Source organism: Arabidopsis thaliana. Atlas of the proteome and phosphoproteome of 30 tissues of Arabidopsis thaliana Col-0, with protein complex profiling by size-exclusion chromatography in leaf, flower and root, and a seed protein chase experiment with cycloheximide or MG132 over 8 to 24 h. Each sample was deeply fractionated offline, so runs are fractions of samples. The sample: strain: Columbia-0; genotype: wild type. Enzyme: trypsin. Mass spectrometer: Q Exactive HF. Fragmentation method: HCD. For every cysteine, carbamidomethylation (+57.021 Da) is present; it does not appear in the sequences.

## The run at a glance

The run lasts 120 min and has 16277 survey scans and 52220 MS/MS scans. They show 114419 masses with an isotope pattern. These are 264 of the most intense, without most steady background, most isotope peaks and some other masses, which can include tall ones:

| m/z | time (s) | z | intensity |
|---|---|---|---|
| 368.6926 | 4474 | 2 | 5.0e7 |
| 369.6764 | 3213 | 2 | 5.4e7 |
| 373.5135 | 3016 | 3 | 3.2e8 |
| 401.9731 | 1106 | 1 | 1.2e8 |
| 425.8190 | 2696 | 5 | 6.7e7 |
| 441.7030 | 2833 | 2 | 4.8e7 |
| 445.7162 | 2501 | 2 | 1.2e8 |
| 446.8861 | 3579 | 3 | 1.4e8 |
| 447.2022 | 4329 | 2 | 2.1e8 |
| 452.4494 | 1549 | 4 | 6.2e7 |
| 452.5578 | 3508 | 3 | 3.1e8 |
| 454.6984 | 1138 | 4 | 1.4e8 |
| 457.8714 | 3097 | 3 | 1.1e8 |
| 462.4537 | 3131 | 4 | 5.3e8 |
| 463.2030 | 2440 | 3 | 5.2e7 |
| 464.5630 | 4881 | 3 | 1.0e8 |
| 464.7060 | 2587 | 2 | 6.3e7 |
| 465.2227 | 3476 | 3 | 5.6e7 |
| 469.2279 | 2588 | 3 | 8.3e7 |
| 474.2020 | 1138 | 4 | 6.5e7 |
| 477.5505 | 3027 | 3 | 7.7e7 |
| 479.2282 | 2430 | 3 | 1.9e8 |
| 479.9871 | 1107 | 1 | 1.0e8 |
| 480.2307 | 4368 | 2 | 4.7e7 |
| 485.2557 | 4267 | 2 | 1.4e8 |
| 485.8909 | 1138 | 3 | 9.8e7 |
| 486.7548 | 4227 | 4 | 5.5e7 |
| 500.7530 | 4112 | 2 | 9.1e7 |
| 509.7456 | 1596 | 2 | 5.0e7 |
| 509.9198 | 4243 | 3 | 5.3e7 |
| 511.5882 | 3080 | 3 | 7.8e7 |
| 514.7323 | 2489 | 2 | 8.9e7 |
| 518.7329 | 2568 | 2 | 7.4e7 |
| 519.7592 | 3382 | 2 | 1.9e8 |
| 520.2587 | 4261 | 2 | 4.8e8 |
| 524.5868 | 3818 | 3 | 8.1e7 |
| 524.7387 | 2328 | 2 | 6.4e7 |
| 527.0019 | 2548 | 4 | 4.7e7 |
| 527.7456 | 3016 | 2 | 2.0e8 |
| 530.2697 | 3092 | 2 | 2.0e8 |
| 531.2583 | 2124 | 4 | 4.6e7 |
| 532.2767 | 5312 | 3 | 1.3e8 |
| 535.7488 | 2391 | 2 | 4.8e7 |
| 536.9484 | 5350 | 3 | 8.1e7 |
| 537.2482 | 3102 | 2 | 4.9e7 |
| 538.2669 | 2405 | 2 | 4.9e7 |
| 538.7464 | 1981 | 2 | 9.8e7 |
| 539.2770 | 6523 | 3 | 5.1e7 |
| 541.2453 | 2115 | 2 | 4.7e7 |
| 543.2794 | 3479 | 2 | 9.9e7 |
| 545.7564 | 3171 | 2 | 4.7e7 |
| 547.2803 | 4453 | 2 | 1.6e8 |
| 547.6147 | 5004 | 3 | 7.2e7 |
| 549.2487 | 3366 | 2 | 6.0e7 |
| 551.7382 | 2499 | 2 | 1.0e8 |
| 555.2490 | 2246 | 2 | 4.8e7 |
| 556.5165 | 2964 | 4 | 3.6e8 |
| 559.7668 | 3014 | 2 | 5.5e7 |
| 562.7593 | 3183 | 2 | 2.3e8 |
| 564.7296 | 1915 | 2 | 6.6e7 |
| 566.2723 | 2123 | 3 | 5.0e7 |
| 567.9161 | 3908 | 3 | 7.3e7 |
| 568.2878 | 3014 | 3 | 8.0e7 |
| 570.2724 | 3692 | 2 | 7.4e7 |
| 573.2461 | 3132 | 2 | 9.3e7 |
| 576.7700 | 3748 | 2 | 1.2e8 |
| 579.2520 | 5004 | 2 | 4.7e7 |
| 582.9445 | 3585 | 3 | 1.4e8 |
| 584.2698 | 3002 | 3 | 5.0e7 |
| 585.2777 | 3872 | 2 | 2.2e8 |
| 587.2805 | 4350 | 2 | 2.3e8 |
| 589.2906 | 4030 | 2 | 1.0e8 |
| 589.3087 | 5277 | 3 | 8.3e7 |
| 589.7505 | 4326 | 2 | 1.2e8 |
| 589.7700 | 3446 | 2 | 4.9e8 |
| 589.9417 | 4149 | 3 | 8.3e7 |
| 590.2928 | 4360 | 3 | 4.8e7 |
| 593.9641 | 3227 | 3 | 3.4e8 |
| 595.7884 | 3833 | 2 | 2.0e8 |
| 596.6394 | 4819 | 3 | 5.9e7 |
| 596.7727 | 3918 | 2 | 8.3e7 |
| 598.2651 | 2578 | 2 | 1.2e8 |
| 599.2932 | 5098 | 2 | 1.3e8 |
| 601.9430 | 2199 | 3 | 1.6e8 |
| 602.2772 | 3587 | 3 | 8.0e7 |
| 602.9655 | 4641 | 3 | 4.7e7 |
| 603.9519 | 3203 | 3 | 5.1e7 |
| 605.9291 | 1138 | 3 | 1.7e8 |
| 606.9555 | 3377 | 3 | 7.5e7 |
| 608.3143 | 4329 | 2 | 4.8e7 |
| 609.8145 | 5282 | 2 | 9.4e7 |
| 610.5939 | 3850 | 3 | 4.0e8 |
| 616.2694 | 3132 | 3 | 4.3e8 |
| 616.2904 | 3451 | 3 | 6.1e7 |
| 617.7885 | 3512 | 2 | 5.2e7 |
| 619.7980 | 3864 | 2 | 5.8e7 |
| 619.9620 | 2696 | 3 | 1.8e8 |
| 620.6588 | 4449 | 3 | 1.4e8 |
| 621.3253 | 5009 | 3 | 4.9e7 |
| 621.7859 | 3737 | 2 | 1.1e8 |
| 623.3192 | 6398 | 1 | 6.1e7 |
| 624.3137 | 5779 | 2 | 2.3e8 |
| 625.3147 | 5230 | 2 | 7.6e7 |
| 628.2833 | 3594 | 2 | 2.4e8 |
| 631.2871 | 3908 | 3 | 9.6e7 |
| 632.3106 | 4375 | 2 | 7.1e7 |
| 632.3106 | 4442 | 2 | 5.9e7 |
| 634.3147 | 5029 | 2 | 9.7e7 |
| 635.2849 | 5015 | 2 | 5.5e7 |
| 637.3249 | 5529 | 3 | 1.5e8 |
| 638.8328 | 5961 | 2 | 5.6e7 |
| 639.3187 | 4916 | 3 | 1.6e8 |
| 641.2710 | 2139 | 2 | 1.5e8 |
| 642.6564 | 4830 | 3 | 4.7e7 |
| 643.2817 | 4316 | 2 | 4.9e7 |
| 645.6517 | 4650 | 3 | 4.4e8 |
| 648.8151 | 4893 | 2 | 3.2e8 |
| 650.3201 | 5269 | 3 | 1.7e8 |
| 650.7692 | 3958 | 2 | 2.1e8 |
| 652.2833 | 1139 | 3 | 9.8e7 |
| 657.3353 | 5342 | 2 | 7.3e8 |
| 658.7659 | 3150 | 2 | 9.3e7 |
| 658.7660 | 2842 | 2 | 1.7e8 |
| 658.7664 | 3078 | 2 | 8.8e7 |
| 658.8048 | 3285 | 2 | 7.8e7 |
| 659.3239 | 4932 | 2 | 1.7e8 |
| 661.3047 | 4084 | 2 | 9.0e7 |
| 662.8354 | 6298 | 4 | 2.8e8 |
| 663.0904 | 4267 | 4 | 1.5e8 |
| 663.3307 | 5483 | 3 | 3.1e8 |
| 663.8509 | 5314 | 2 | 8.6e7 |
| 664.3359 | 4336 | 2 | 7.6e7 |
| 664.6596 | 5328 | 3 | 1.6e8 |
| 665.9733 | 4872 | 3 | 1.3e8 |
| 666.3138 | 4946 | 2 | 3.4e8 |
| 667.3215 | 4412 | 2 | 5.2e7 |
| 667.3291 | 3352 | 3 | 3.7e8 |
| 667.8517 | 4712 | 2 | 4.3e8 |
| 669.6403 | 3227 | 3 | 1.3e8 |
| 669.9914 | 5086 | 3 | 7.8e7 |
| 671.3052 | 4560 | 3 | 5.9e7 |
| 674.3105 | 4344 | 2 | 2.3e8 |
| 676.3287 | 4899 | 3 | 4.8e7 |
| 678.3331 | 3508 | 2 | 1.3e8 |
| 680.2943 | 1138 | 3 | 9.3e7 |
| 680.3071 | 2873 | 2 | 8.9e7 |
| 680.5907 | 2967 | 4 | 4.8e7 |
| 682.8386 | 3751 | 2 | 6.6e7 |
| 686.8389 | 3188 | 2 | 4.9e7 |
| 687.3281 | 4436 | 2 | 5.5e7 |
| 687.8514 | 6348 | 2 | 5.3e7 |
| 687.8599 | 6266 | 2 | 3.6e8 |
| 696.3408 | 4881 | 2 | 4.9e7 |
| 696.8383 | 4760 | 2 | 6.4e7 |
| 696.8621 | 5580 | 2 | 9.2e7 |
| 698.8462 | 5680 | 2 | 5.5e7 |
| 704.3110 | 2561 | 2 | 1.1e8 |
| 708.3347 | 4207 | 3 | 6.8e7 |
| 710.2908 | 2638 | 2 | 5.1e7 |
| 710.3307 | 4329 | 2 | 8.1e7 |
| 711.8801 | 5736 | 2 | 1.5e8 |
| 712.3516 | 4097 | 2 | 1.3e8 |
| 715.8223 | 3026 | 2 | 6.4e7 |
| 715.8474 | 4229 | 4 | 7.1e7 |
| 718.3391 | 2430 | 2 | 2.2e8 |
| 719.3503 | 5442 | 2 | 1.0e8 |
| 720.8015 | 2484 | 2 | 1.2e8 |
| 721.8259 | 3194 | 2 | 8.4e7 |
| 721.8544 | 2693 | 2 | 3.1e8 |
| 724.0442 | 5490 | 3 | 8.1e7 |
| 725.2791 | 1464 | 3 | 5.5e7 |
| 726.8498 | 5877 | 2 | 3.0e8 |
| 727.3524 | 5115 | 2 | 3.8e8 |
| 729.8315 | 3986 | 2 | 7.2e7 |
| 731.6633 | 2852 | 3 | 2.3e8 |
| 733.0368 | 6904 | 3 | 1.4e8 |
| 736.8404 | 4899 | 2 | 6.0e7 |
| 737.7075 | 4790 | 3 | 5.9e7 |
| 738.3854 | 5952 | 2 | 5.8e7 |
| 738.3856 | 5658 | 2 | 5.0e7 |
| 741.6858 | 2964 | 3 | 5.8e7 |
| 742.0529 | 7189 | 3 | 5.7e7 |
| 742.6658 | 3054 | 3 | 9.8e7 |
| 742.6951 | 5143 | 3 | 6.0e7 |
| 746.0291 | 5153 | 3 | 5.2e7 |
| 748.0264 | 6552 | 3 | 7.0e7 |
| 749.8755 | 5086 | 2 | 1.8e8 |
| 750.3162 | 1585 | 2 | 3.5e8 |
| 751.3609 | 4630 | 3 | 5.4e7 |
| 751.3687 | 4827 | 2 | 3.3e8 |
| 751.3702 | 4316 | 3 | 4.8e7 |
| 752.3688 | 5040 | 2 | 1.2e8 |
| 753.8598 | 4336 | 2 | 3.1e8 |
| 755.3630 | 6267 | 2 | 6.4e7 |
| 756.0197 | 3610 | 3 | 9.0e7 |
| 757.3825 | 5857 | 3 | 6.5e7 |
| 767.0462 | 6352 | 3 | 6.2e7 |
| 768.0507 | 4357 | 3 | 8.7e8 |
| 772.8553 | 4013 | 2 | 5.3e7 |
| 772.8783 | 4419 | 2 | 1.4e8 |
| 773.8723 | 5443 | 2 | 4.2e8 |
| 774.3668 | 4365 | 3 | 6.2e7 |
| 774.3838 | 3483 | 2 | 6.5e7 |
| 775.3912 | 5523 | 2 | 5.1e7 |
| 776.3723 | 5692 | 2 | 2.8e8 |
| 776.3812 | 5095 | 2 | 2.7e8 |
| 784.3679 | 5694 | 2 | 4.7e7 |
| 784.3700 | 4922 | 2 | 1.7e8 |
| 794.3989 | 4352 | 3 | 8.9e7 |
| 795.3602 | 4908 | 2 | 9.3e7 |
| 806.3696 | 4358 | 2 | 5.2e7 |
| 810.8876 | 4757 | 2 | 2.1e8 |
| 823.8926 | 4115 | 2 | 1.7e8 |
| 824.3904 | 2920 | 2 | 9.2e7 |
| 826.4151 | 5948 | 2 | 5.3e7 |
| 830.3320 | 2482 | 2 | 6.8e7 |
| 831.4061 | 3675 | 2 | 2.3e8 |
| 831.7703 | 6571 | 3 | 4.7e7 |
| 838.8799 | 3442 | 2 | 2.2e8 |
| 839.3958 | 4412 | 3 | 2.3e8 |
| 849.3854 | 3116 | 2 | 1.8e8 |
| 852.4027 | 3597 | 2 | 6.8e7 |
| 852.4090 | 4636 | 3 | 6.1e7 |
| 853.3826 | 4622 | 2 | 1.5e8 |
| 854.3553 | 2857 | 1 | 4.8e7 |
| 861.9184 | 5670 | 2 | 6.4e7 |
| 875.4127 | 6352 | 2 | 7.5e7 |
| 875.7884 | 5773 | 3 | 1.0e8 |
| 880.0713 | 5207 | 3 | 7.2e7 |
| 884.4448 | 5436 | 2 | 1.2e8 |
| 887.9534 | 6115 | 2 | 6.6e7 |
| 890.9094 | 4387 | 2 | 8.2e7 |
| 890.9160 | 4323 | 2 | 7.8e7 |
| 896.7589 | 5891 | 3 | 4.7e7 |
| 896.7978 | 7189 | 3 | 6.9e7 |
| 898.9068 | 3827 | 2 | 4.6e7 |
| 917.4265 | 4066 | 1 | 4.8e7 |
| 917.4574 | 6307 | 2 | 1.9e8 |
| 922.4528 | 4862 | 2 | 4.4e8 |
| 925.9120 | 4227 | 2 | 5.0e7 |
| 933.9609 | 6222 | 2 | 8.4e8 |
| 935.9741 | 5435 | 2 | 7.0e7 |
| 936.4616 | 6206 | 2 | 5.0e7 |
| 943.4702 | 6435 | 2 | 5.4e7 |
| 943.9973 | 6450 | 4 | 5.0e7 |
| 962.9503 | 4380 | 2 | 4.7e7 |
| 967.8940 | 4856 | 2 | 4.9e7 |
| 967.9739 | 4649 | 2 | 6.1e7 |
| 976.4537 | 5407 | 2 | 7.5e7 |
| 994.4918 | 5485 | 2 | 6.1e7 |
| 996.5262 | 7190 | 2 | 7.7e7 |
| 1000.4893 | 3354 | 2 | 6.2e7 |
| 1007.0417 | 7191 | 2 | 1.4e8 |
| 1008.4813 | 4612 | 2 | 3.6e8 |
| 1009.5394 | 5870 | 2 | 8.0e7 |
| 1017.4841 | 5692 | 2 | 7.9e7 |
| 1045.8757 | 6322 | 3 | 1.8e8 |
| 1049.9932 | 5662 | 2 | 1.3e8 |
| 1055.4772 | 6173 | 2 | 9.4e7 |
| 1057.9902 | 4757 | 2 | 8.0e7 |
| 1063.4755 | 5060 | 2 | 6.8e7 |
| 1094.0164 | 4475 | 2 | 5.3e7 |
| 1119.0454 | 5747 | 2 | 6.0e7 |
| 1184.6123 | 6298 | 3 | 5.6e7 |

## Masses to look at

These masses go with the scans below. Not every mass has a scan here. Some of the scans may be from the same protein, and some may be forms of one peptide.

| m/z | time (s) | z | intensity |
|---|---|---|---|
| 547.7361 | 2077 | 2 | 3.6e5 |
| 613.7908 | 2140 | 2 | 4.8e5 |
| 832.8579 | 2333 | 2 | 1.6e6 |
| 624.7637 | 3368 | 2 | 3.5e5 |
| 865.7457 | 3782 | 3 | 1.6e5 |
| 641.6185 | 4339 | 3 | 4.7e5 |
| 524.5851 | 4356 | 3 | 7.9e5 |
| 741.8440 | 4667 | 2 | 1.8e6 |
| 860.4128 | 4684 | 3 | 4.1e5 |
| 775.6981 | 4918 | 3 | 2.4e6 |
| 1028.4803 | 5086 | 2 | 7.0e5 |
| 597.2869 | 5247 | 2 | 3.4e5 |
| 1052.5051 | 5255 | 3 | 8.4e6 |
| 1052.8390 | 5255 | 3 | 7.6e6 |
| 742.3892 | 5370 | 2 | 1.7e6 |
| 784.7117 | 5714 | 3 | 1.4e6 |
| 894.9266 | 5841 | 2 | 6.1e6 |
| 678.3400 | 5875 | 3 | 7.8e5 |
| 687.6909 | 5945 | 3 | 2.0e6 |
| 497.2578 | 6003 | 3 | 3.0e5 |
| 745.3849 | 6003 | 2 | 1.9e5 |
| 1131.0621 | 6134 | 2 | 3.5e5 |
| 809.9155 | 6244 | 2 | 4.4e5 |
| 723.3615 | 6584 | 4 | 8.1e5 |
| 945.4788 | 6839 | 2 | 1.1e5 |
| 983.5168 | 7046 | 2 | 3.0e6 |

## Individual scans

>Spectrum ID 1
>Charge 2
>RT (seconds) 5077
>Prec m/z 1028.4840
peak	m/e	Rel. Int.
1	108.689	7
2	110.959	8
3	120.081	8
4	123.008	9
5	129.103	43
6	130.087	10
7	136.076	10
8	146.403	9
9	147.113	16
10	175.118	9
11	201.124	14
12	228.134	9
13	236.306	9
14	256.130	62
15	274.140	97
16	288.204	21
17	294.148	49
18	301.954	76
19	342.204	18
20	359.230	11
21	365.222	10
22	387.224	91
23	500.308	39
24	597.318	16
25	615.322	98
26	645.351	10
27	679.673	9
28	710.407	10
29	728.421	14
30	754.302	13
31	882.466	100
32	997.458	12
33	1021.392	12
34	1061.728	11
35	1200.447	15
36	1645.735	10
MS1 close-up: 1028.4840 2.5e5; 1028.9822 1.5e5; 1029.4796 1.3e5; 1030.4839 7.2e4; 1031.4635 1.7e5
Assignments: none made
Call: unknown

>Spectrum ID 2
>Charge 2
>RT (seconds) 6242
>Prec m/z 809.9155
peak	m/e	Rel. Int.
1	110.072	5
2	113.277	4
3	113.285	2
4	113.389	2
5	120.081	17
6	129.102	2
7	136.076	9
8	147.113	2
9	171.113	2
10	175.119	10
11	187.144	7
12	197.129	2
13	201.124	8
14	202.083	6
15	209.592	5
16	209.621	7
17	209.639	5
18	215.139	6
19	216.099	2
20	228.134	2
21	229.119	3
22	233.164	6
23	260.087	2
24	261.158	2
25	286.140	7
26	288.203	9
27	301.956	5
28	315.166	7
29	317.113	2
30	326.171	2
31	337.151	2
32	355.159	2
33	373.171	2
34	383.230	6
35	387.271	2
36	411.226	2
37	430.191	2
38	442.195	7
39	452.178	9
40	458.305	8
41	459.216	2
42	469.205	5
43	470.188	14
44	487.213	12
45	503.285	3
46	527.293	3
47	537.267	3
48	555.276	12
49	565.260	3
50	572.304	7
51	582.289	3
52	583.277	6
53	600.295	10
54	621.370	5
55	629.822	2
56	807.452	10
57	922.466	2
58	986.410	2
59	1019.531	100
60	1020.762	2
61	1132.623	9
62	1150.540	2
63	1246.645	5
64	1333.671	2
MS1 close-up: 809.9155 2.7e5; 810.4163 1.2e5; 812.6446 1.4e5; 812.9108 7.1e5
Assignments: 175.119 is y1, 288.203 is y2, 387.271 is y3, 458.305 is y4, 621.370 is y5, 807.452 is y6, 922.466 is y7, 1019.531 is y8, 1132.623 is y9, 1246.645 is y10, 1333.671 is y11, 171.113 is b2, 286.140 is b3, 373.171 is b4, 487.213 is b5, 600.295 is b6, 355.159 is b4-H2O, 469.205 is b5-H2O, 470.188 is b5-NH3, 582.289 is b6-H2O, 583.277 is b6-NH3, 459.216 is a5, 572.304 is a6, 202.083 is int. SN, 228.134 is int. NL, 260.087 is int. GDS, 315.166 is int. SNL, 326.171 is int. LPD, 430.191 is int. DSNL, 136.076 is imm. Y
Call: LGDSNLPDWYAVLR (confidence 0.99)
Source protein: At5g64360 (EIP9, Q9FMF3)

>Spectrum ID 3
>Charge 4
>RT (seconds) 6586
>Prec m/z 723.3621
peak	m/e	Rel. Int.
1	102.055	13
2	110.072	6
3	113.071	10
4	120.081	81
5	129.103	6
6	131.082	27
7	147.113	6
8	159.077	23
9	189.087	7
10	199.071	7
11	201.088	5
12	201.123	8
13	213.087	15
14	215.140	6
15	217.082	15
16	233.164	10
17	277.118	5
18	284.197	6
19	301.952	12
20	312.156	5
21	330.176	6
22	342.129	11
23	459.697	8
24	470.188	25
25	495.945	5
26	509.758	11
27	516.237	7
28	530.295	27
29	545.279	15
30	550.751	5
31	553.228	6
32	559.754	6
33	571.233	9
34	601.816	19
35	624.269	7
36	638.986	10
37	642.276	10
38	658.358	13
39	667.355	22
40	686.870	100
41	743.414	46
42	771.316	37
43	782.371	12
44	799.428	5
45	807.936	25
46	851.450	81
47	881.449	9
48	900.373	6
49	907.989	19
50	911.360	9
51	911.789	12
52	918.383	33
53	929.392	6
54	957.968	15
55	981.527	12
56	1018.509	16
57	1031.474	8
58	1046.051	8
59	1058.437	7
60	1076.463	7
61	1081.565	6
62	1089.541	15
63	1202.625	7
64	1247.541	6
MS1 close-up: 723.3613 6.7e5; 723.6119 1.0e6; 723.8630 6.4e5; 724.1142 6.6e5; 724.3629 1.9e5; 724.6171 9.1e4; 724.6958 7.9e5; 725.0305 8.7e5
Assignments: 147.113 is y1, 530.295 is y5, 667.355 is y6, 782.371 is y7, 881.449 is y8, 1018.509 is y9, 509.758 is y9++, 1089.541 is y10, 545.279 is y10++, 1202.625 is y11, 601.816 is y11++, 658.358 is y12++, 686.870 is y13++, 743.414 is y14++, 495.945 is y14+++, 807.936 is y15++, 851.450 is y16++, 907.989 is y17++, 981.527 is y18++, 1046.051 is y19++, 1081.565 is y20++, 159.077 is b2, 929.392 is b9, 1076.463 is b10, 129.103 is y1-H2O, 201.123 is y2-NH3, 799.428 is y15-NH3++, 1058.437 is b10-H2O, 131.082 is a2, 189.087 is int. SE-CO, 199.071 is int. SE-H2O, 201.088 is int. AE, 213.087 is int. PD, 217.082 is int. SE, 277.118 is int. EF, 284.197 is int. LGI, 342.129 is int. PDE, 470.188 is int. PDEQ, 571.233 is int. PDEQT, 642.276 is int. PDEQTA, 102.055 is imm. E, 110.072 is imm. H, 120.081 is imm. F
Call: GTPDEQTAEFLSELGIIAHVDHPNTAK (confidence 0.99)
Source protein: Receptor-like cytosolic serine/threonine-protein kinase RBK2 (RBK2, Q8RXC8)

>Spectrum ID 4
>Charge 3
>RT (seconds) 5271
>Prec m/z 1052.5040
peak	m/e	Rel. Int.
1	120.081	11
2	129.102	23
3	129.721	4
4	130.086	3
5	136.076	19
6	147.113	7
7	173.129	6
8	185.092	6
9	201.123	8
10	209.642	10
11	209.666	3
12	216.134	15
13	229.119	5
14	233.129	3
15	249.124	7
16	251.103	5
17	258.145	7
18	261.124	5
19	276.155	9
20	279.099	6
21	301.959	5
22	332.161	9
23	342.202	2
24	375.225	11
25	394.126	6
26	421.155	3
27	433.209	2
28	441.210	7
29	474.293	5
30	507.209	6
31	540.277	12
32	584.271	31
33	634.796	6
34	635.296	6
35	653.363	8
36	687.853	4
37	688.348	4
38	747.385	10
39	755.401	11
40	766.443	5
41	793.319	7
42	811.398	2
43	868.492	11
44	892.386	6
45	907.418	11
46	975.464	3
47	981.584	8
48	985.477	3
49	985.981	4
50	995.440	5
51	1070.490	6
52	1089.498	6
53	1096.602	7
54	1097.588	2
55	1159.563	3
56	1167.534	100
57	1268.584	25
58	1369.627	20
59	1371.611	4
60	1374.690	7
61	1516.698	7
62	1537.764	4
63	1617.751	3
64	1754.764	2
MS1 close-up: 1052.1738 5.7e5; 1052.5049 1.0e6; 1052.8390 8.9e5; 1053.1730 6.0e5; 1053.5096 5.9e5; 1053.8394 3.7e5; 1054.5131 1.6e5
Assignments: 147.113 is y1, 276.155 is y2, 375.225 is y3, 474.293 is y4, 747.385 is y7, 907.418 is y8, 1070.490 is y9, 1167.534 is y10, 584.271 is y10++, 1268.584 is y11, 634.796 is y11++, 1369.627 is y12, 1516.698 is y13, 1617.751 is y14, 216.134 is b2, 755.401 is b7, 868.492 is b8, 981.584 is b9, 1096.602 is b10, 1374.690 is b12, 687.853 is b12++, 1537.764 is b13, 129.102 is y1-H2O, 130.086 is y1-NH3, 258.145 is y2-H2O, 811.398 is b14-NH3++, 985.477 is b17-H2O++, 985.981 is b17-NH3++, 185.092 is int. PS, 201.123 is int. LD-CO, 229.119 is int. LD, 233.129 is int. PY-CO, 249.124 is int. TF, 251.103 is int. DY-CO, 261.124 is int. PY, 279.099 is int. DY, 342.202 is int. ILD, 394.126 is int. DYD, 421.155 is int. PYC, 441.210 is int. PSQQ, 507.209 is int. LDYD, 540.277 is int. PSQQV, 653.363 is int. PSQQVI, 120.081 is imm. F, 136.076 is imm. Y, 635.296 is y11++ 13C
Call: SKPSQQVILDYDYTFTTPYCGSEVVEK as its M+1 isotope (confidence 0.99)
Source protein: TIP41-like protein (TIP41L, Q8VXY4)

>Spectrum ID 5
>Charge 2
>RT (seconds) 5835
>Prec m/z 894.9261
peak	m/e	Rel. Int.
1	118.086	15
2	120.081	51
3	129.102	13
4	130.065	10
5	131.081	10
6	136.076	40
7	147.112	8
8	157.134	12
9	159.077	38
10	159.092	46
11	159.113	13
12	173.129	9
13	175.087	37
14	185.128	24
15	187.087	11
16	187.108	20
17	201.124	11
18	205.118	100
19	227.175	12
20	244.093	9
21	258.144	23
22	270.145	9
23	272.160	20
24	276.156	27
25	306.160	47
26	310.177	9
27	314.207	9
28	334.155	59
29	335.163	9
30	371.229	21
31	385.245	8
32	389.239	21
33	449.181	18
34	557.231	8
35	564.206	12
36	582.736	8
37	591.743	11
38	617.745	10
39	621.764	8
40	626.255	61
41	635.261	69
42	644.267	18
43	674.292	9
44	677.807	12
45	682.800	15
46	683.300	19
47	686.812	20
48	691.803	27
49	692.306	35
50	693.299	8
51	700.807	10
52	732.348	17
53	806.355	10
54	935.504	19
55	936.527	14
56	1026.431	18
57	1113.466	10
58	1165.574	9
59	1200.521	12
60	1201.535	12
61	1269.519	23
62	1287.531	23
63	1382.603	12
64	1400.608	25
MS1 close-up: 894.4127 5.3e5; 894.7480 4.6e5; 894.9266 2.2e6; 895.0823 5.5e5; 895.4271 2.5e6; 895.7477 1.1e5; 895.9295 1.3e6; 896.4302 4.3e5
Assignments: 118.086 is y1, 205.118 is y2, 276.156 is y3, 389.239 is y4, 334.155 is b2, 449.181 is b3, 564.206 is b4, 692.306 is b5, 806.355 is b6, 1026.431 is b8, 1113.466 is b9, 557.231 is b9++, 1287.531 is b11, 644.267 is b11++, 1400.608 is b12, 700.807 is b12++, 187.108 is y2-H2O, 258.144 is y3-H2O, 371.229 is y4-H2O, 674.292 is b5-H2O, 591.743 is b10-H2O++, 1269.519 is b11-H2O, 635.261 is b11-H2O++, 1382.603 is b12-H2O, 691.803 is b12-H2O++, 306.160 is a2, 131.081 is int. AS-CO, 157.134 is int. LA-CO, 159.077 is int. AS, 173.129 is int. SI-CO, 185.128 is int. LA, 201.124 is int. SI, 227.175 is int. IL, 272.160 is int. LAS, 314.207 is int. SIL, 385.245 is int. SILA, 120.081 is imm. F, 136.076 is imm. Y, 159.092 is imm. W
Call: FWDDKNGYSSSILASV (confidence 0.99)
Source protein: Acidic endochitinase (CHIB1, P19172)

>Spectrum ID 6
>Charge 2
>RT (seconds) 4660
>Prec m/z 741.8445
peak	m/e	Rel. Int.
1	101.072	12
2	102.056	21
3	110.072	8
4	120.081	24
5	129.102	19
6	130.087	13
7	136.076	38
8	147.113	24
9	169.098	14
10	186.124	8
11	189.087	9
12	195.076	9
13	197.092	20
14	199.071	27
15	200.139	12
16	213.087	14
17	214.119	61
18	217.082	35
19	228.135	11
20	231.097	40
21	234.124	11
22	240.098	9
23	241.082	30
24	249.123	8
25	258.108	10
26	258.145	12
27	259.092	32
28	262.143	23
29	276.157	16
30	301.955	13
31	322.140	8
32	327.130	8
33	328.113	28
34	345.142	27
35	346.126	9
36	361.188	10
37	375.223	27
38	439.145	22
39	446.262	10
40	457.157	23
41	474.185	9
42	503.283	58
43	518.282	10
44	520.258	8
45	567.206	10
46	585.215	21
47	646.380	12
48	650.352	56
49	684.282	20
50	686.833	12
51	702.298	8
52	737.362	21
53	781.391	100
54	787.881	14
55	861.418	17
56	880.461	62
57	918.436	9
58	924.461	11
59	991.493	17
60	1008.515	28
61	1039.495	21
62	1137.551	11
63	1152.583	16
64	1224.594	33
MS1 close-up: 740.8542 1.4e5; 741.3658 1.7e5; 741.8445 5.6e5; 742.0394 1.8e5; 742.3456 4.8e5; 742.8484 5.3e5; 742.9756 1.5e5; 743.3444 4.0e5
Assignments: 147.113 is y1, 262.143 is y2, 375.223 is y3, 446.262 is y4, 503.283 is y5, 650.352 is y6, 781.391 is y7, 880.461 is y8, 1008.515 is y9, 1137.551 is y10, 1224.594 is y11, 259.092 is b2, 346.126 is b3, 702.298 is b6, 129.102 is y1-H2O, 130.087 is y1-NH3, 991.493 is y9-NH3, 241.082 is b2-H2O, 328.113 is b3-H2O, 457.157 is b4-H2O, 585.215 is b5-H2O, 684.282 is b6-H2O, 102.056 is a1, 231.097 is a2, 189.087 is int. ES-CO, 199.071 is int. ES-H2O, 200.139 is int. QV-CO, 217.082 is int. ES, 228.135 is int. QV, 240.098 is int. EQ-H2O, 258.108 is int. EQ, 327.130 is int. SEQ-H2O, 345.142 is int. SEQ, 474.185 is int. ESEQ, 101.072 is imm. Q, 120.081 is imm. F
Call: EESEQVMFGALDK (confidence 0.99)
Source protein: 3-ketoacyl-CoA synthase 9 (KCS9, Q9SIX1)

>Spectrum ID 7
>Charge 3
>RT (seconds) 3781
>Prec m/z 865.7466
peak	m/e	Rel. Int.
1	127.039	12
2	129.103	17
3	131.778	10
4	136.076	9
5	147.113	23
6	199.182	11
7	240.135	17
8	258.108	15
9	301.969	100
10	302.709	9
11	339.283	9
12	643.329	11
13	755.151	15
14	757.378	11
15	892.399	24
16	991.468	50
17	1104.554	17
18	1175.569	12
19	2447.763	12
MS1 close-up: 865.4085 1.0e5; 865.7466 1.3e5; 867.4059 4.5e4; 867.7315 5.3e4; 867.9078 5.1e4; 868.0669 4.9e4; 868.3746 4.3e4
Assignments: 147.113 is y1, 892.399 is y8, 991.468 is y9, 1104.554 is y10, 757.378 is b6, 129.103 is y1-H2O, 240.135 is b2-H2O, 258.108 is int. EQ
Call: KEEQIEIM[Oxidation]SEGEAIVDDGSNKEK as its M+1 isotope (confidence 0.45); or KEEQIELM[Oxidation]SEGEAIVDDGSNKEK as its M+1 isotope (confidence 0.45)
Mass alone cannot separate the I and L versions.
Source protein: hypothetical protein (AT9943_LOCUS17127, A0A5S9XY13)

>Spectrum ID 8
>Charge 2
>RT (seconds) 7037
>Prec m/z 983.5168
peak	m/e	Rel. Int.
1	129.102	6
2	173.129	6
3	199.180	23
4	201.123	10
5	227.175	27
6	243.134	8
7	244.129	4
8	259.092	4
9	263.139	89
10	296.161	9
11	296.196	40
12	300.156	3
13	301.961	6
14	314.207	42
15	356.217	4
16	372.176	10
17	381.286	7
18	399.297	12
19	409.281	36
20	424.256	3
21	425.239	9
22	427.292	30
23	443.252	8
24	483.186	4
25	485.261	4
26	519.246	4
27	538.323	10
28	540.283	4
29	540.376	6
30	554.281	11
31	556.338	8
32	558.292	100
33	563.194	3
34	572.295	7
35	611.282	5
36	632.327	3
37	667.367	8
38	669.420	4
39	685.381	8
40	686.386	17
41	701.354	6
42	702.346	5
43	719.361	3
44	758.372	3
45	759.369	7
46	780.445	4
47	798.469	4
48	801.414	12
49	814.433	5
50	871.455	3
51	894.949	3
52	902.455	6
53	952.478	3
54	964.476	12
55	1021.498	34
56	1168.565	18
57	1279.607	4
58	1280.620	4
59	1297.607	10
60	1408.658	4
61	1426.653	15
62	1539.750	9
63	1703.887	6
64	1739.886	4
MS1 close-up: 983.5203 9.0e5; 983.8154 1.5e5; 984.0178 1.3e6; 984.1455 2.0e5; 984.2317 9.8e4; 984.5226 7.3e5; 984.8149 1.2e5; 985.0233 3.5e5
Assignments: 263.139 is y2, 558.292 is y5, 686.386 is y6, 801.414 is y7, 964.476 is y8, 1021.498 is y9, 1168.565 is y10, 1297.607 is y11, 1426.653 is y12, 227.175 is b2, 314.207 is b3, 427.292 is b4, 540.376 is b5, 669.420 is b6, 1703.887 is b15, 540.283 is y5-H2O, 1279.607 is y11-H2O, 296.196 is b3-H2O, 409.281 is b4-H2O, 780.445 is b7-H2O, 199.180 is a2, 399.297 is a4, 173.129 is int. IS-CO, 201.123 is int. IS, 243.134 is int. IE, 244.129 is int. DK, 259.092 is int. EE, 296.161 is int. PPT, 356.217 is int. IIE, 372.176 is int. IEE, 424.256 is int. KPPT, 443.252 is int. SIIE, 483.186 is int. FGYD, 485.261 is int. IIEE, 519.246 is int. IEEF, 1280.620 is y11-H2O 13C
Call: IISIIEEFGYDKPPTPF (confidence 0.99)
Source protein: Fatty acid amide hydrolase (FAAH, Q7XJJ7)

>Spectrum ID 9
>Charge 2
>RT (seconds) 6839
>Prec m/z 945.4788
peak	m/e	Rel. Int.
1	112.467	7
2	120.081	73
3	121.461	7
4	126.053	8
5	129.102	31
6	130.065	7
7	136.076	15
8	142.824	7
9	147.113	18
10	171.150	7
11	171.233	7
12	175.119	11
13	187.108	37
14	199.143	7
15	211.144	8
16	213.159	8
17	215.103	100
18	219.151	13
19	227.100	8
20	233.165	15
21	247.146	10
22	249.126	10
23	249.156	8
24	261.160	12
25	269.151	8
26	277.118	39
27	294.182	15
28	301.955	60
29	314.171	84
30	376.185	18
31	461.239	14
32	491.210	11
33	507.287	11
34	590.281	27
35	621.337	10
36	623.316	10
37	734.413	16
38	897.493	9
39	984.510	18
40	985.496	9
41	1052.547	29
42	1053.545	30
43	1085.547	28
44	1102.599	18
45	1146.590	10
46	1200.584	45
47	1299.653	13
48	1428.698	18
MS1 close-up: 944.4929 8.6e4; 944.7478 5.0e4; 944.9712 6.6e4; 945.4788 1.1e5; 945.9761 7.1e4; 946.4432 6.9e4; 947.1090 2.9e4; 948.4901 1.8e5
Assignments: 147.113 is y1, 294.182 is y2, 507.287 is y4, 621.337 is y5, 734.413 is y6, 897.493 is y7, 984.510 is y8, 1085.547 is y9, 1200.584 is y10, 1299.653 is y11, 1428.698 is y12, 215.103 is b2, 314.171 is b3, 461.239 is b4, 590.281 is b5, 129.102 is y1-H2O, 187.108 is a2, 171.150 is int. VV-CO, 199.143 is int. VV, 219.151 is int. VF-CO, 247.146 is int. VF, 277.118 is int. FE, 376.185 is int. VFE, 491.210 is int. FEVD, 120.081 is imm. F, 136.076 is imm. Y
Call: DVVFEVDTSYLNNVFK as its M+1 isotope (confidence 0.99)
Source protein: UPF0481 protein At3g47200 (At3g47200, Q9SD53)

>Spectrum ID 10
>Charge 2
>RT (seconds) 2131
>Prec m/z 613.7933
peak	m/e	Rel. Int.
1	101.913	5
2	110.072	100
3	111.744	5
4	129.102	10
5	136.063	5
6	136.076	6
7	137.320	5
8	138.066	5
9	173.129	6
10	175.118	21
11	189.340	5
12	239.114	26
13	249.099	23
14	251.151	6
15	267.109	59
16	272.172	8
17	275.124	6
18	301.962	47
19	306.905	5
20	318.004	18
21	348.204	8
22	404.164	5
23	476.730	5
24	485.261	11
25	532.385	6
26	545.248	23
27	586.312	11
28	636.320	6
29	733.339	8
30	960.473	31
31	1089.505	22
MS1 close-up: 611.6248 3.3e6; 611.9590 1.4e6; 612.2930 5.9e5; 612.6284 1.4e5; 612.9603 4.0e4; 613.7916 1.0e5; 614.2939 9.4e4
Assignments: 175.118 is y1, 733.339 is y6, 960.473 is y8, 1089.505 is y9, 267.109 is b2, 249.099 is b2-H2O, 404.164 is b7-NH3++, 239.114 is a2, 110.072 is imm. H
Call: HENLSNEIDR (confidence 0.90)
Source protein: Floral homeotic protein PISTILLATA (PI, P48007)

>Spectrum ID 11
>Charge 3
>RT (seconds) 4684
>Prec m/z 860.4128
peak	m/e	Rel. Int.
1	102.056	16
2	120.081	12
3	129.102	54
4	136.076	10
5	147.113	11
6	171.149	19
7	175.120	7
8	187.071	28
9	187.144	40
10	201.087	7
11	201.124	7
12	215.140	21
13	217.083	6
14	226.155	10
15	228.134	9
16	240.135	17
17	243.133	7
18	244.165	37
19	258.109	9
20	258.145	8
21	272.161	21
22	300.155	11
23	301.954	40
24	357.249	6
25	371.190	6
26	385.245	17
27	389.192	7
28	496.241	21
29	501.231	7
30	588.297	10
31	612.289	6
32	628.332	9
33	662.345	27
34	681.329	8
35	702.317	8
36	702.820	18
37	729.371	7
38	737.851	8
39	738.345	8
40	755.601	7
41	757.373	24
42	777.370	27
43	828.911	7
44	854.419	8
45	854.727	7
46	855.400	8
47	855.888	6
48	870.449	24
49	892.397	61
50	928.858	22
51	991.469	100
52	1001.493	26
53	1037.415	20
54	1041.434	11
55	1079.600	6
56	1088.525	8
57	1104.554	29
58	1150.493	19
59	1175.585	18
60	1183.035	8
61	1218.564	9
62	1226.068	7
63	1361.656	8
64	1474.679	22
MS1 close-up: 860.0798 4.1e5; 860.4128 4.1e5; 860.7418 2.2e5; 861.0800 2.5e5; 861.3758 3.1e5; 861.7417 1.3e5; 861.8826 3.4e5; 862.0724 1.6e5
Assignments: 147.113 is y1, 662.345 is y6, 777.370 is y7, 389.192 is y7++, 892.397 is y8, 991.469 is y9, 496.241 is y9++, 1104.554 is y10, 1175.585 is y11, 588.297 is y11++, 1361.656 is y13, 681.329 is y13++, 258.145 is b2, 628.332 is b5, 757.373 is b6, 870.449 is b7, 1001.493 is b8, 1088.525 is b9, 702.317 is b12++, 1474.679 is b13, 737.851 is b13++, 129.102 is y1-H2O, 240.135 is b2-H2O, 854.419 is p-NH3+++, 187.071 is int. EG, 201.087 is int. EA, 215.140 is int. IE-CO, 217.083 is int. SE, 243.133 is int. IE, 258.109 is int. EQ, 371.190 is int. EQI, 102.056 is imm. E, 702.820 is b12++ 13C
Call: KEEQIEIMSEGEAIVDDGSNKEK as its M+1 isotope (confidence 0.50); or KEEQIELMSEGEAIVDDGSNKEK as its M+1 isotope (confidence 0.50)
Mass alone cannot separate the I and L versions.
Source protein: hypothetical protein (AT9943_LOCUS17127, A0A5S9XY13)

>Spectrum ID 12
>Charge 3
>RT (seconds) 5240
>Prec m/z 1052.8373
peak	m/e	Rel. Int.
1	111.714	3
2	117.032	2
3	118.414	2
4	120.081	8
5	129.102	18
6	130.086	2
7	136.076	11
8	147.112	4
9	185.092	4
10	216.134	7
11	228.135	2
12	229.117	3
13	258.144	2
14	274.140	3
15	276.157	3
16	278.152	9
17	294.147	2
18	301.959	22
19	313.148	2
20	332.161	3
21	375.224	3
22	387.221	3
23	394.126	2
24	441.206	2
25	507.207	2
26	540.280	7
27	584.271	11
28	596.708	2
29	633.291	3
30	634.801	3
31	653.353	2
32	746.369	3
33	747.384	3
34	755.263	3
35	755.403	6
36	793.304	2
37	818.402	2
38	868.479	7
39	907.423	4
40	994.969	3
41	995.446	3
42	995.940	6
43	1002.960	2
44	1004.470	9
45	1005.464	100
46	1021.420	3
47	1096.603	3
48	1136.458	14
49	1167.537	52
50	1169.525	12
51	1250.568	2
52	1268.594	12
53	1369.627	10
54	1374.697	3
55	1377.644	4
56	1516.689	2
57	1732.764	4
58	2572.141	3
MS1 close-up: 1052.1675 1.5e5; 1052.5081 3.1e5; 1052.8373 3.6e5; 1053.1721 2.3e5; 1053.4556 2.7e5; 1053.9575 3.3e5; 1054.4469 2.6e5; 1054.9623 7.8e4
Assignments: 147.112 is y1, 276.157 is y2, 375.224 is y3, 747.384 is y7, 907.423 is y8, 1167.537 is y10, 584.271 is y10++, 1268.594 is y11, 634.801 is y11++, 1369.627 is y12, 1516.689 is y13, 216.134 is b2, 755.403 is b7, 868.479 is b8, 1096.603 is b10, 1374.697 is b12, 129.102 is y1-H2O, 130.086 is y1-NH3, 258.144 is y2-H2O, 1250.568 is y11-H2O, 1021.420 is y17-NH3++, 540.280 is b10-NH3++, 313.148 is int. PSQ, 394.126 is int. DYD, 441.206 is int. PSQQ, 507.207 is int. LDYD, 120.081 is imm. F, 136.076 is imm. Y
Call: SKPSQQVILDYDYTFTTPYCGSEVVEK as its M+2 isotope (confidence 0.99)
Source protein: TIP41-like protein (TIP41L, Q8VXY4)

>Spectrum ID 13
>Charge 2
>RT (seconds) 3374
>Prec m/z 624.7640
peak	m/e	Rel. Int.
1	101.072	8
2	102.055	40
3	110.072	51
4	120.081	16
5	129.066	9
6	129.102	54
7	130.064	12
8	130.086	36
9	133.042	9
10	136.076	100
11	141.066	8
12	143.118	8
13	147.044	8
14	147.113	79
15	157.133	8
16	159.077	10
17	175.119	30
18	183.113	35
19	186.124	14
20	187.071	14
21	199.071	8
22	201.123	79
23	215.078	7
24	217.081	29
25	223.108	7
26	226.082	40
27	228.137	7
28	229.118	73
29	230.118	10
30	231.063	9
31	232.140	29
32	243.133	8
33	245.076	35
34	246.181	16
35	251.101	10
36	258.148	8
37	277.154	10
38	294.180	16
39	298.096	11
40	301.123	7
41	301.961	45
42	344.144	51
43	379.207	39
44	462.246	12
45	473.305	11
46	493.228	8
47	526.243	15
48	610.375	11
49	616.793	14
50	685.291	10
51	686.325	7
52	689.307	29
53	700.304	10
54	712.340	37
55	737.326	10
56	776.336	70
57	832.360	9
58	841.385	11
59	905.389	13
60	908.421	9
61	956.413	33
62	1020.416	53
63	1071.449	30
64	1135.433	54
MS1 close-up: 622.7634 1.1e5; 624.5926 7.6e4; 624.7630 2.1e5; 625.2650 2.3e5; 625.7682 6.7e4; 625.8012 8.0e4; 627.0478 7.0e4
Assignments: 175.119 is y1, 232.140 is y2, 379.207 is y3, 526.243 is y4, 689.307 is y5, 776.336 is y6, 905.389 is y7, 1020.416 is y8, 1135.433 is y9, 229.118 is b2, 344.144 is b3, 462.246 is y4-CH4SO, 712.340 is y6-CH4SO, 841.385 is y7-CH4SO, 956.413 is y8-CH4SO, 201.123 is a2, 199.071 is int. ES-H2O, 217.081 is int. ES, 223.108 is int. SY-CO, 231.063 is int. DD, 245.076 is int. DE, 251.101 is int. SY, 102.055 is imm. E, 120.081 is imm. F, 136.076 is imm. Y
Call: LDDESYM[Oxidation]FGR (confidence 0.99)
Source protein: Probable inactive ATP-dependent zinc metalloprotease FTSHI 1, chloroplastic (FTSHI1, O22993)

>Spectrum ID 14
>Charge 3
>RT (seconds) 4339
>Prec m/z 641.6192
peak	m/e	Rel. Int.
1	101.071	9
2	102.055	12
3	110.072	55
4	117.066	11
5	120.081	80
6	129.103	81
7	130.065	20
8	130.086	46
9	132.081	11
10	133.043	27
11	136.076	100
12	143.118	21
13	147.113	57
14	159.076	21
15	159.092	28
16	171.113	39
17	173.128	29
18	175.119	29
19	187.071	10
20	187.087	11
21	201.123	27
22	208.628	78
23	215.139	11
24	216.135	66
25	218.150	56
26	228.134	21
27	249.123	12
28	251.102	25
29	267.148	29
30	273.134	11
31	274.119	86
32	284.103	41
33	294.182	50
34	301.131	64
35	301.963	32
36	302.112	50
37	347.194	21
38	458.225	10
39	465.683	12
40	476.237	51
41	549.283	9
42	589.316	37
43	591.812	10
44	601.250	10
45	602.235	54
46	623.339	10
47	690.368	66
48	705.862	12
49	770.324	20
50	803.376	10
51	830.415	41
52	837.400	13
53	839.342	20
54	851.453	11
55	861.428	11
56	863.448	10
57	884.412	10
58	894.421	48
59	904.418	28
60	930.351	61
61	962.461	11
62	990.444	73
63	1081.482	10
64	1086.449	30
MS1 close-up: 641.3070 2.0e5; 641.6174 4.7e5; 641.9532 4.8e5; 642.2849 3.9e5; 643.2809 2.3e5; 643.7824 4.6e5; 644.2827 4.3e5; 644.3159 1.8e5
Assignments: 147.113 is y1, 218.150 is y2, 347.194 is y3, 476.237 is y4, 589.316 is y5, 690.368 is y6, 837.400 is y7, 894.421 is y8, 904.418 is y15++, 302.112 is b2, 602.235 is b4, 770.324 is b6, 930.351 is b7, 465.683 is b7++, 1086.449 is b9, 129.103 is y1-H2O, 130.086 is y1-NH3, 201.123 is y2-NH3, 458.225 is y4-H2O, 284.103 is b2-H2O, 274.119 is a2, 215.139 is int. TI, 273.134 is int. YH-CO, 301.131 is int. YH, 102.055 is imm. E, 110.072 is imm. H, 133.043 is imm. C(cam), 136.076 is imm. Y, 159.092 is imm. W
Call: DWYHPACVGM[Oxidation]TIEEAK (confidence 0.99)
Source protein: Chromatin remodeling protein EBS (EBS, F4JL28)

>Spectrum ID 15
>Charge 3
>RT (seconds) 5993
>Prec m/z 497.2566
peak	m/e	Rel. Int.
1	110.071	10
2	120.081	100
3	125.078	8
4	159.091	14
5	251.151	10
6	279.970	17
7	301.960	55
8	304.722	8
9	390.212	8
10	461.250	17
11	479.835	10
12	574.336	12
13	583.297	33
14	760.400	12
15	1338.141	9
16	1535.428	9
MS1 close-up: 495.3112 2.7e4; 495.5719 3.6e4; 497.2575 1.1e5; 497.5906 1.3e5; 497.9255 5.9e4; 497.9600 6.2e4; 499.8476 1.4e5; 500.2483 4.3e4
Assignments: 390.212 is y3, 461.250 is y4, 574.336 is y5, 760.400 is y7, 251.151 is b2, 583.297 is b5, 110.071 is imm. H, 120.081 is imm. F, 159.091 is imm. W
Call: IHFNAFDALAGWK (confidence 0.99)
Source protein: TIP41-like protein (TIP41L, Q8VXY4)

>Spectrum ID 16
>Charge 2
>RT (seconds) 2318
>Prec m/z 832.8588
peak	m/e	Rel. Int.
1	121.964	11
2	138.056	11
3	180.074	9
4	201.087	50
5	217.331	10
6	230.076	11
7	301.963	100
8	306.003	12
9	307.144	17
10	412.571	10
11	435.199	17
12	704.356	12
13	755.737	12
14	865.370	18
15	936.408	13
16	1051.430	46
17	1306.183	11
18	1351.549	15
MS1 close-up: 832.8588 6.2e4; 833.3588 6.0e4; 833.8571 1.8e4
Assignments: 307.144 is y2, 435.199 is y3, 865.370 is y7, 936.408 is y8, 1051.430 is y9, 1351.549 is y12, 201.087 is b2, 230.076 is int. DN
Call: EAIDNADADTDVQCK (confidence 0.99)
Source protein: Receptor-like cytosolic serine/threonine-protein kinase RBK2 (RBK2, Q8RXC8)

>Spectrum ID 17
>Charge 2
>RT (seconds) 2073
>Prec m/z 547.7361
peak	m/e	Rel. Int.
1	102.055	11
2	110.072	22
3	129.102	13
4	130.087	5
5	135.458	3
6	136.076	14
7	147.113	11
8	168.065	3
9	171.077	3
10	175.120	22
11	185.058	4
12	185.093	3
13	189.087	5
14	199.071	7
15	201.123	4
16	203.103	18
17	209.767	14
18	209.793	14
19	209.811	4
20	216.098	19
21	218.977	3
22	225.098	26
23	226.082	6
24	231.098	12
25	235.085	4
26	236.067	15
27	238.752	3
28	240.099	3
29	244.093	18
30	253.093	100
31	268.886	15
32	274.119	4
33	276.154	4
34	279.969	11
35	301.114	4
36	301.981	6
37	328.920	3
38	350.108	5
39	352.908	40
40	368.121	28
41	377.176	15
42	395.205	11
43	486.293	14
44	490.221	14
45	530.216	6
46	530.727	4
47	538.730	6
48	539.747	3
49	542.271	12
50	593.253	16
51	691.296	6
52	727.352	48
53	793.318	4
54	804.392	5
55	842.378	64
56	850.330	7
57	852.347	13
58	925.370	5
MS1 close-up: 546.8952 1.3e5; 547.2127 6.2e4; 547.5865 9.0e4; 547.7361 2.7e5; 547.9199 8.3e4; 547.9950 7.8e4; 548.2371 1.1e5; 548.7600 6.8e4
Assignments: 175.120 is y1, 395.205 is y3, 542.271 is y4, 727.352 is y6, 842.378 is y7, 490.221 is y8++, 253.093 is b2, 368.121 is b3, 235.085 is b2-H2O, 350.108 is b3-H2O, 225.098 is a2, 538.730 is p-H2O++, 301.114 is int. DGQ, 110.072 is imm. H, 136.076 is imm. Y
Call: DHDGQFGYR (confidence 0.99)
Source protein: Floral homeotic protein PISTILLATA (PI, P48007)

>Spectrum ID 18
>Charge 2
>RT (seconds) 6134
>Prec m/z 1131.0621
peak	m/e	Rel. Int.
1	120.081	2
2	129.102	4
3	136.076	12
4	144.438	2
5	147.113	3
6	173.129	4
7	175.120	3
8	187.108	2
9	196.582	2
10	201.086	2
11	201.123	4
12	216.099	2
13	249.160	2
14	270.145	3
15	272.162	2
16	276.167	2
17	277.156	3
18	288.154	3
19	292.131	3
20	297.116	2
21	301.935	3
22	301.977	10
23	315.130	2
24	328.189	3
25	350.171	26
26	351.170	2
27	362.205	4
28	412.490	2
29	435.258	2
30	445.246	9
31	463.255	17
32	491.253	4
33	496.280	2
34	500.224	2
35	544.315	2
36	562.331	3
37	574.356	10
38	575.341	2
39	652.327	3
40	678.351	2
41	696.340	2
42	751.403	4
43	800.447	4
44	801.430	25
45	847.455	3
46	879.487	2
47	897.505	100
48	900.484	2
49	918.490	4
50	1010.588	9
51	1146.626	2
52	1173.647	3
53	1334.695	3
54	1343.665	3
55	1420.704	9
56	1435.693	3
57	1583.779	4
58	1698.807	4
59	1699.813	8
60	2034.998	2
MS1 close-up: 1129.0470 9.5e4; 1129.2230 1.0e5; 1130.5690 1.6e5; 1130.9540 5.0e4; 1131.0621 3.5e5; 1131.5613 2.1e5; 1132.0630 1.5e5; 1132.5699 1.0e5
Assignments: 147.113 is y1, 574.356 is y5, 800.447 is y7, 897.505 is y8, 1010.588 is y9, 1173.647 is y10, 1420.704 is y12, 1583.779 is y13, 1698.807 is y14, 187.108 is b2, 350.171 is b3, 463.255 is b4, 129.102 is y1-H2O, 879.487 is y8-H2O, 445.246 is b4-H2O, 544.315 is b5-H2O, 435.258 is a4, 173.129 is int. SL-CO, 201.123 is int. SL, 249.160 is int. YL-CO, 277.156 is int. YL, 328.189 is int. LVD, 491.253 is int. YLVD, 652.327 is int. PPESLQ, 136.076 is imm. Y, 1699.813 is y14 13C
Call: SVYLVDYSCYLPPESLQVK as its M+1 isotope (confidence 0.99)
Source protein: 3-ketoacyl-CoA synthase 9 (KCS9, Q9SIX1)

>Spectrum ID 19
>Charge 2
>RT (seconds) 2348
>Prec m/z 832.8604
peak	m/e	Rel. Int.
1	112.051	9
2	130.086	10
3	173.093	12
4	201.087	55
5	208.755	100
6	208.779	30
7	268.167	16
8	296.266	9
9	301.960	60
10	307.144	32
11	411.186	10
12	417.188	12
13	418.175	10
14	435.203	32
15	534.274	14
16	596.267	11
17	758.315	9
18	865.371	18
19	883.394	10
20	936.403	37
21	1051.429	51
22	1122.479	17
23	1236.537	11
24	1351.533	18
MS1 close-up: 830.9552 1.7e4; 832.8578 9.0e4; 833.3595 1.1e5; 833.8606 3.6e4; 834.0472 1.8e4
Same precursor as scan 16. Shared peaks include scan 16's b2, y2, y3, y7, y8, y9 and y12.
Assignments: 307.144 is y2, 435.203 is y3, 534.274 is y4, 865.371 is y7, 936.403 is y8, 1051.429 is y9, 1122.479 is y10, 1236.537 is y11, 1351.533 is y12, 201.087 is b2, 130.086 is y1-NH3, 418.175 is y3-NH3, 411.186 is b4-H2O, 596.267 is b6-H2O, 173.093 is a2
Call: EAIDNADADTDVQCK (confidence 0.99)
Source protein: Receptor-like cytosolic serine/threonine-protein kinase RBK2 (RBK2, Q8RXC8)

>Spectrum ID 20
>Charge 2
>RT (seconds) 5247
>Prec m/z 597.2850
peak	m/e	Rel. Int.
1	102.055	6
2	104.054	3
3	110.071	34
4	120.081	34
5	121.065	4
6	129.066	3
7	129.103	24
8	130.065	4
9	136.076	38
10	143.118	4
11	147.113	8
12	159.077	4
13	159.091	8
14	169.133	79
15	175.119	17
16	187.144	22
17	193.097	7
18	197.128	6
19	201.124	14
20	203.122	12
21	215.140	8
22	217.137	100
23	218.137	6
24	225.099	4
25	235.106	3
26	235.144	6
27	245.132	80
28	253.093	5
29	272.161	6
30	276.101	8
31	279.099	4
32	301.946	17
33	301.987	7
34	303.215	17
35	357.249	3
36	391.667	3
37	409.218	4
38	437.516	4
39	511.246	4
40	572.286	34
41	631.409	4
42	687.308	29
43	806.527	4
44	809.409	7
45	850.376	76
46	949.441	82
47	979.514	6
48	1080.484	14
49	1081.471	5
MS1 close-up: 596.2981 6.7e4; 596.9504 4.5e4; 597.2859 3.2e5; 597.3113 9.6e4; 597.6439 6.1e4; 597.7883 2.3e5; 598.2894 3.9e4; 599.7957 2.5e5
Assignments: 175.119 is y1, 409.218 is y3, 572.286 is y4, 687.308 is y5, 850.376 is y6, 949.441 is y7, 1080.484 is y8, 245.132 is b2, 217.137 is a2, 235.106 is int. FS, 279.099 is int. YD, 104.054 is imm. M, 120.081 is imm. F, 136.076 is imm. Y
Call: LMVYDYFSR (confidence 0.99)
Source protein: Probable inactive receptor kinase At4g23740 (At4g23740, Q9SUQ3)

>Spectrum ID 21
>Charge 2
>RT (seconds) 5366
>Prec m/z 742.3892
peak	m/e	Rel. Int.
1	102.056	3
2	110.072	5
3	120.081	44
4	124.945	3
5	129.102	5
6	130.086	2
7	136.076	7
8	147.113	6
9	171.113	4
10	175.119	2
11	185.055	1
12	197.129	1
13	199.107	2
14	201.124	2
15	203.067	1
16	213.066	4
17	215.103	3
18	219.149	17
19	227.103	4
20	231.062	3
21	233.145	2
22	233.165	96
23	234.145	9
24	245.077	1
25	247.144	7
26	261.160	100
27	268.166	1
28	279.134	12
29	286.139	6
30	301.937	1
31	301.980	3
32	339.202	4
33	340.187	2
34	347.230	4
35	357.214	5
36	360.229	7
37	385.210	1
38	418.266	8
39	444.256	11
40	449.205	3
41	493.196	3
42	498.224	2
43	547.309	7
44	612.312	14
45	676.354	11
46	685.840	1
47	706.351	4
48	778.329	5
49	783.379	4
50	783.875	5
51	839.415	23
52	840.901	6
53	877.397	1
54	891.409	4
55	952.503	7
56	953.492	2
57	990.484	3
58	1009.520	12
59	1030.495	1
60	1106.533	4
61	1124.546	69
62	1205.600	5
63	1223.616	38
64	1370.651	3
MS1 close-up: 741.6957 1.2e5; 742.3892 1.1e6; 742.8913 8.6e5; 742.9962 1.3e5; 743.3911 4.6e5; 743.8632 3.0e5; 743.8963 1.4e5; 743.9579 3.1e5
Assignments: 147.113 is y1, 234.145 is y2, 347.230 is y3, 418.266 is y4, 547.309 is y5, 676.354 is y6, 839.415 is y7, 952.503 is y8, 1009.520 is y9, 1124.546 is y10, 1223.616 is y11, 612.312 is y11++, 685.840 is y12++, 261.160 is b2, 360.229 is b3, 129.102 is y1-H2O, 130.086 is y1-NH3, 1106.533 is y10-H2O, 1205.600 is y11-H2O, 233.165 is a2, 171.113 is int. GL, 201.124 is int. LS, 215.103 is int. VN[Deamidated], 219.149 is int. FV-CO, 247.144 is int. FV, 286.139 is int. N[Deamidated]GL, 385.210 is int. VN[Deamidated]GL, 449.205 is int. N[Deamidated]GLY, 493.196 is int. YEEA, 102.056 is imm. E, 120.081 is imm. F, 136.076 is imm. Y
Call: LFVN[Deamidated]GLYEEALSK (confidence 0.99)
Source protein: hypothetical protein (AT9943_LOCUS17127, A0A5S9XY13)

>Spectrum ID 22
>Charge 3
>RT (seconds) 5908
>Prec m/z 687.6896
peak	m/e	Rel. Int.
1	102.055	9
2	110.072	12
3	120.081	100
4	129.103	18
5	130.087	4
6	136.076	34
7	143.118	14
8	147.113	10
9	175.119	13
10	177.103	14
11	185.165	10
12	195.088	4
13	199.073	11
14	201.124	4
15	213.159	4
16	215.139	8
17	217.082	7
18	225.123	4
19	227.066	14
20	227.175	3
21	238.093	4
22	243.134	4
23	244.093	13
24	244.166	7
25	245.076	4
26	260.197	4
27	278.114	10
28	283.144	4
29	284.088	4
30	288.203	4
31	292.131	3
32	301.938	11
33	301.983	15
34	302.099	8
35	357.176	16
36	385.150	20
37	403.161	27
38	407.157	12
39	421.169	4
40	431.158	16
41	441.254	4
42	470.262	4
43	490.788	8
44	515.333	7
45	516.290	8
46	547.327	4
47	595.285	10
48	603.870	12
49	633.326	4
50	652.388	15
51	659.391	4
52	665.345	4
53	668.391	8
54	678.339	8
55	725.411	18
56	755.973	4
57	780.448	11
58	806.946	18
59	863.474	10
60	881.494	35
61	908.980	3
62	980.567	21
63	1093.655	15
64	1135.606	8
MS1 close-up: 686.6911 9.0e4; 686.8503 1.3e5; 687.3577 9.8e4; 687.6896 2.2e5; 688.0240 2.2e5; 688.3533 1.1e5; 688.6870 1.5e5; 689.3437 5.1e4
Assignments: 175.119 is y1, 288.203 is y2, 515.333 is y4, 652.388 is y5, 780.448 is y6, 881.494 is y7, 441.254 is y7++, 980.567 is y8, 490.788 is y8++, 1093.655 is y9, 547.327 is y9++, 603.870 is y10++, 668.391 is y11++, 725.411 is y12++, 806.946 is y13++, 908.980 is y15++, 245.076 is b2, 302.099 is b3, 863.474 is y7-H2O, 659.391 is y11-H2O++, 227.066 is b2-H2O, 284.088 is b3-H2O, 431.158 is b4-H2O, 102.055 is a1, 217.082 is a2, 185.165 is int. LV-CO, 201.124 is int. VT, 213.159 is int. LV, 215.139 is int. EL-CO, 225.123 is int. EL-H2O, 227.175 is int. LL, 243.134 is int. EL, 244.093 is int. NE, 278.114 is int. YN, 357.176 is int. NEL, 407.157 is int. YNE, 470.262 is int. NELL, 110.072 is imm. H, 120.081 is imm. F, 136.076 is imm. Y
Call: EDGFYNELLVTQHNILR (confidence 0.90)
Source protein: Probable disease resistance protein At5g66910 (At5g66910, Q9FKZ0)

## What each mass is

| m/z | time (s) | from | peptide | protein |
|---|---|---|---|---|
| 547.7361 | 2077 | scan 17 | DHDGQFGYR | PI |
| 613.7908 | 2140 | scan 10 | HENLSNEIDR | PI |
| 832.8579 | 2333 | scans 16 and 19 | EAIDNADADTDVQCK | RBK2 |
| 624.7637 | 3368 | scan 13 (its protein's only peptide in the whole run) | LDDESYM[Oxidation]FGR | FTSHI1 (rests on one peptide) |
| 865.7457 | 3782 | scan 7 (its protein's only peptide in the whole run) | KEEQIEIM[Oxidation]SEGEAIVDDGSNKEK as its M+1 isotope (I or L uncertain) | hypothetical protein (A0A5S9XY13) (rests on one peptide) |
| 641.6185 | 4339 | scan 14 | DWYHPACVGM[Oxidation]TIEEAK | EBS |
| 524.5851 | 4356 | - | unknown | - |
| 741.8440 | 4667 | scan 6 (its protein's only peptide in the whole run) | EESEQVMFGALDK | KCS9 (rests on one peptide) |
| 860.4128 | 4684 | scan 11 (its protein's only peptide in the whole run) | KEEQIEIMSEGEAIVDDGSNKEK as its M+1 isotope (I or L uncertain) | hypothetical protein (A0A5S9XY13) (rests on one peptide) |
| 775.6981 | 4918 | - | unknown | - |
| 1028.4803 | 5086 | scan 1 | unknown | - |
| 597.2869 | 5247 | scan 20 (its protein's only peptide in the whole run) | LMVYDYFSR | At4g23740 (rests on one peptide) |
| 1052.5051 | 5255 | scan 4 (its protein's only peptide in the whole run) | SKPSQQVILDYDYTFTTPYCGSEVVEK as its M+1 isotope | TIP41L (rests on one peptide) |
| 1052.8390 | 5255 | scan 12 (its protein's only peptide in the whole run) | SKPSQQVILDYDYTFTTPYCGSEVVEK as its M+2 isotope | TIP41L (rests on one peptide) |
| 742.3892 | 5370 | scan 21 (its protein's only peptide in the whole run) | LFVN[Deamidated]GLYEEALSK | hypothetical protein (A0A5S9XY13) (rests on one peptide) |
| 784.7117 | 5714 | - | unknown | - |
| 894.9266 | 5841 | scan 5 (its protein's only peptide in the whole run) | FWDDKNGYSSSILASV | CHIB1 (rests on one peptide) |
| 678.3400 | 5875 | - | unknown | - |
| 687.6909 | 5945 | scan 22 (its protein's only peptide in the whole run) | EDGFYNELLVTQHNILR | At5g66910 (rests on one peptide) |
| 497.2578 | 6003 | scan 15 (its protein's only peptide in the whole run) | IHFNAFDALAGWK | TIP41L (rests on one peptide) |
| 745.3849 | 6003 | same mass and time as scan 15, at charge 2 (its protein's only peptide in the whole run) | IHFNAFDALAGWK | TIP41L (rests on one peptide) |
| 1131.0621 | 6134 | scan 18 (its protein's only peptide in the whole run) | SVYLVDYSCYLPPESLQVK as its M+1 isotope | KCS9 (rests on one peptide) |
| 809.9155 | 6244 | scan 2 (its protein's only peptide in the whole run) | LGDSNLPDWYAVLR | EIP9 (rests on one peptide) |
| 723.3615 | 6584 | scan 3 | GTPDEQTAEFLSELGIIAHVDHPNTAK | RBK2 |
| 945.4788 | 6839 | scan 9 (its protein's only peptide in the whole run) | DVVFEVDTSYLNNVFK as its M+1 isotope | At3g47200 (rests on one peptide) |
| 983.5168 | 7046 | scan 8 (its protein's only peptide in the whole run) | IISIIEEFGYDKPPTPF | FAAH (rests on one peptide) |

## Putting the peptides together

- Scans 3, 16 and 19: 2 peptides of Receptor-like cytosolic serine/threonine-protein kinase RBK2 (RBK2, Q8RXC8). These scans cover residues 52-66 and 176-202 of its 460 residues.
- Scans 4, 12 and 15: 2 peptides of TIP41-like protein (TIP41L, Q8VXY4). These scans cover residues 78-90 and 109-135 of its 290 residues.
- Scans 6 and 18: 2 peptides of 3-ketoacyl-CoA synthase 9 (KCS9, Q9SIX1). These scans cover residues 107-125 and 180-192 of its 512 residues.
- Scans 7, 11 and 21: 2 peptides of hypothetical protein (AT9943_LOCUS17127, A0A5S9XY13). These scans cover residues 78-100 and 115-127 of its 277 residues.
- Scans 10 and 17: 2 peptides of Floral homeotic protein PISTILLATA (PI, P48007). These scans cover residues 84-93 and 182-190 of its 208 residues.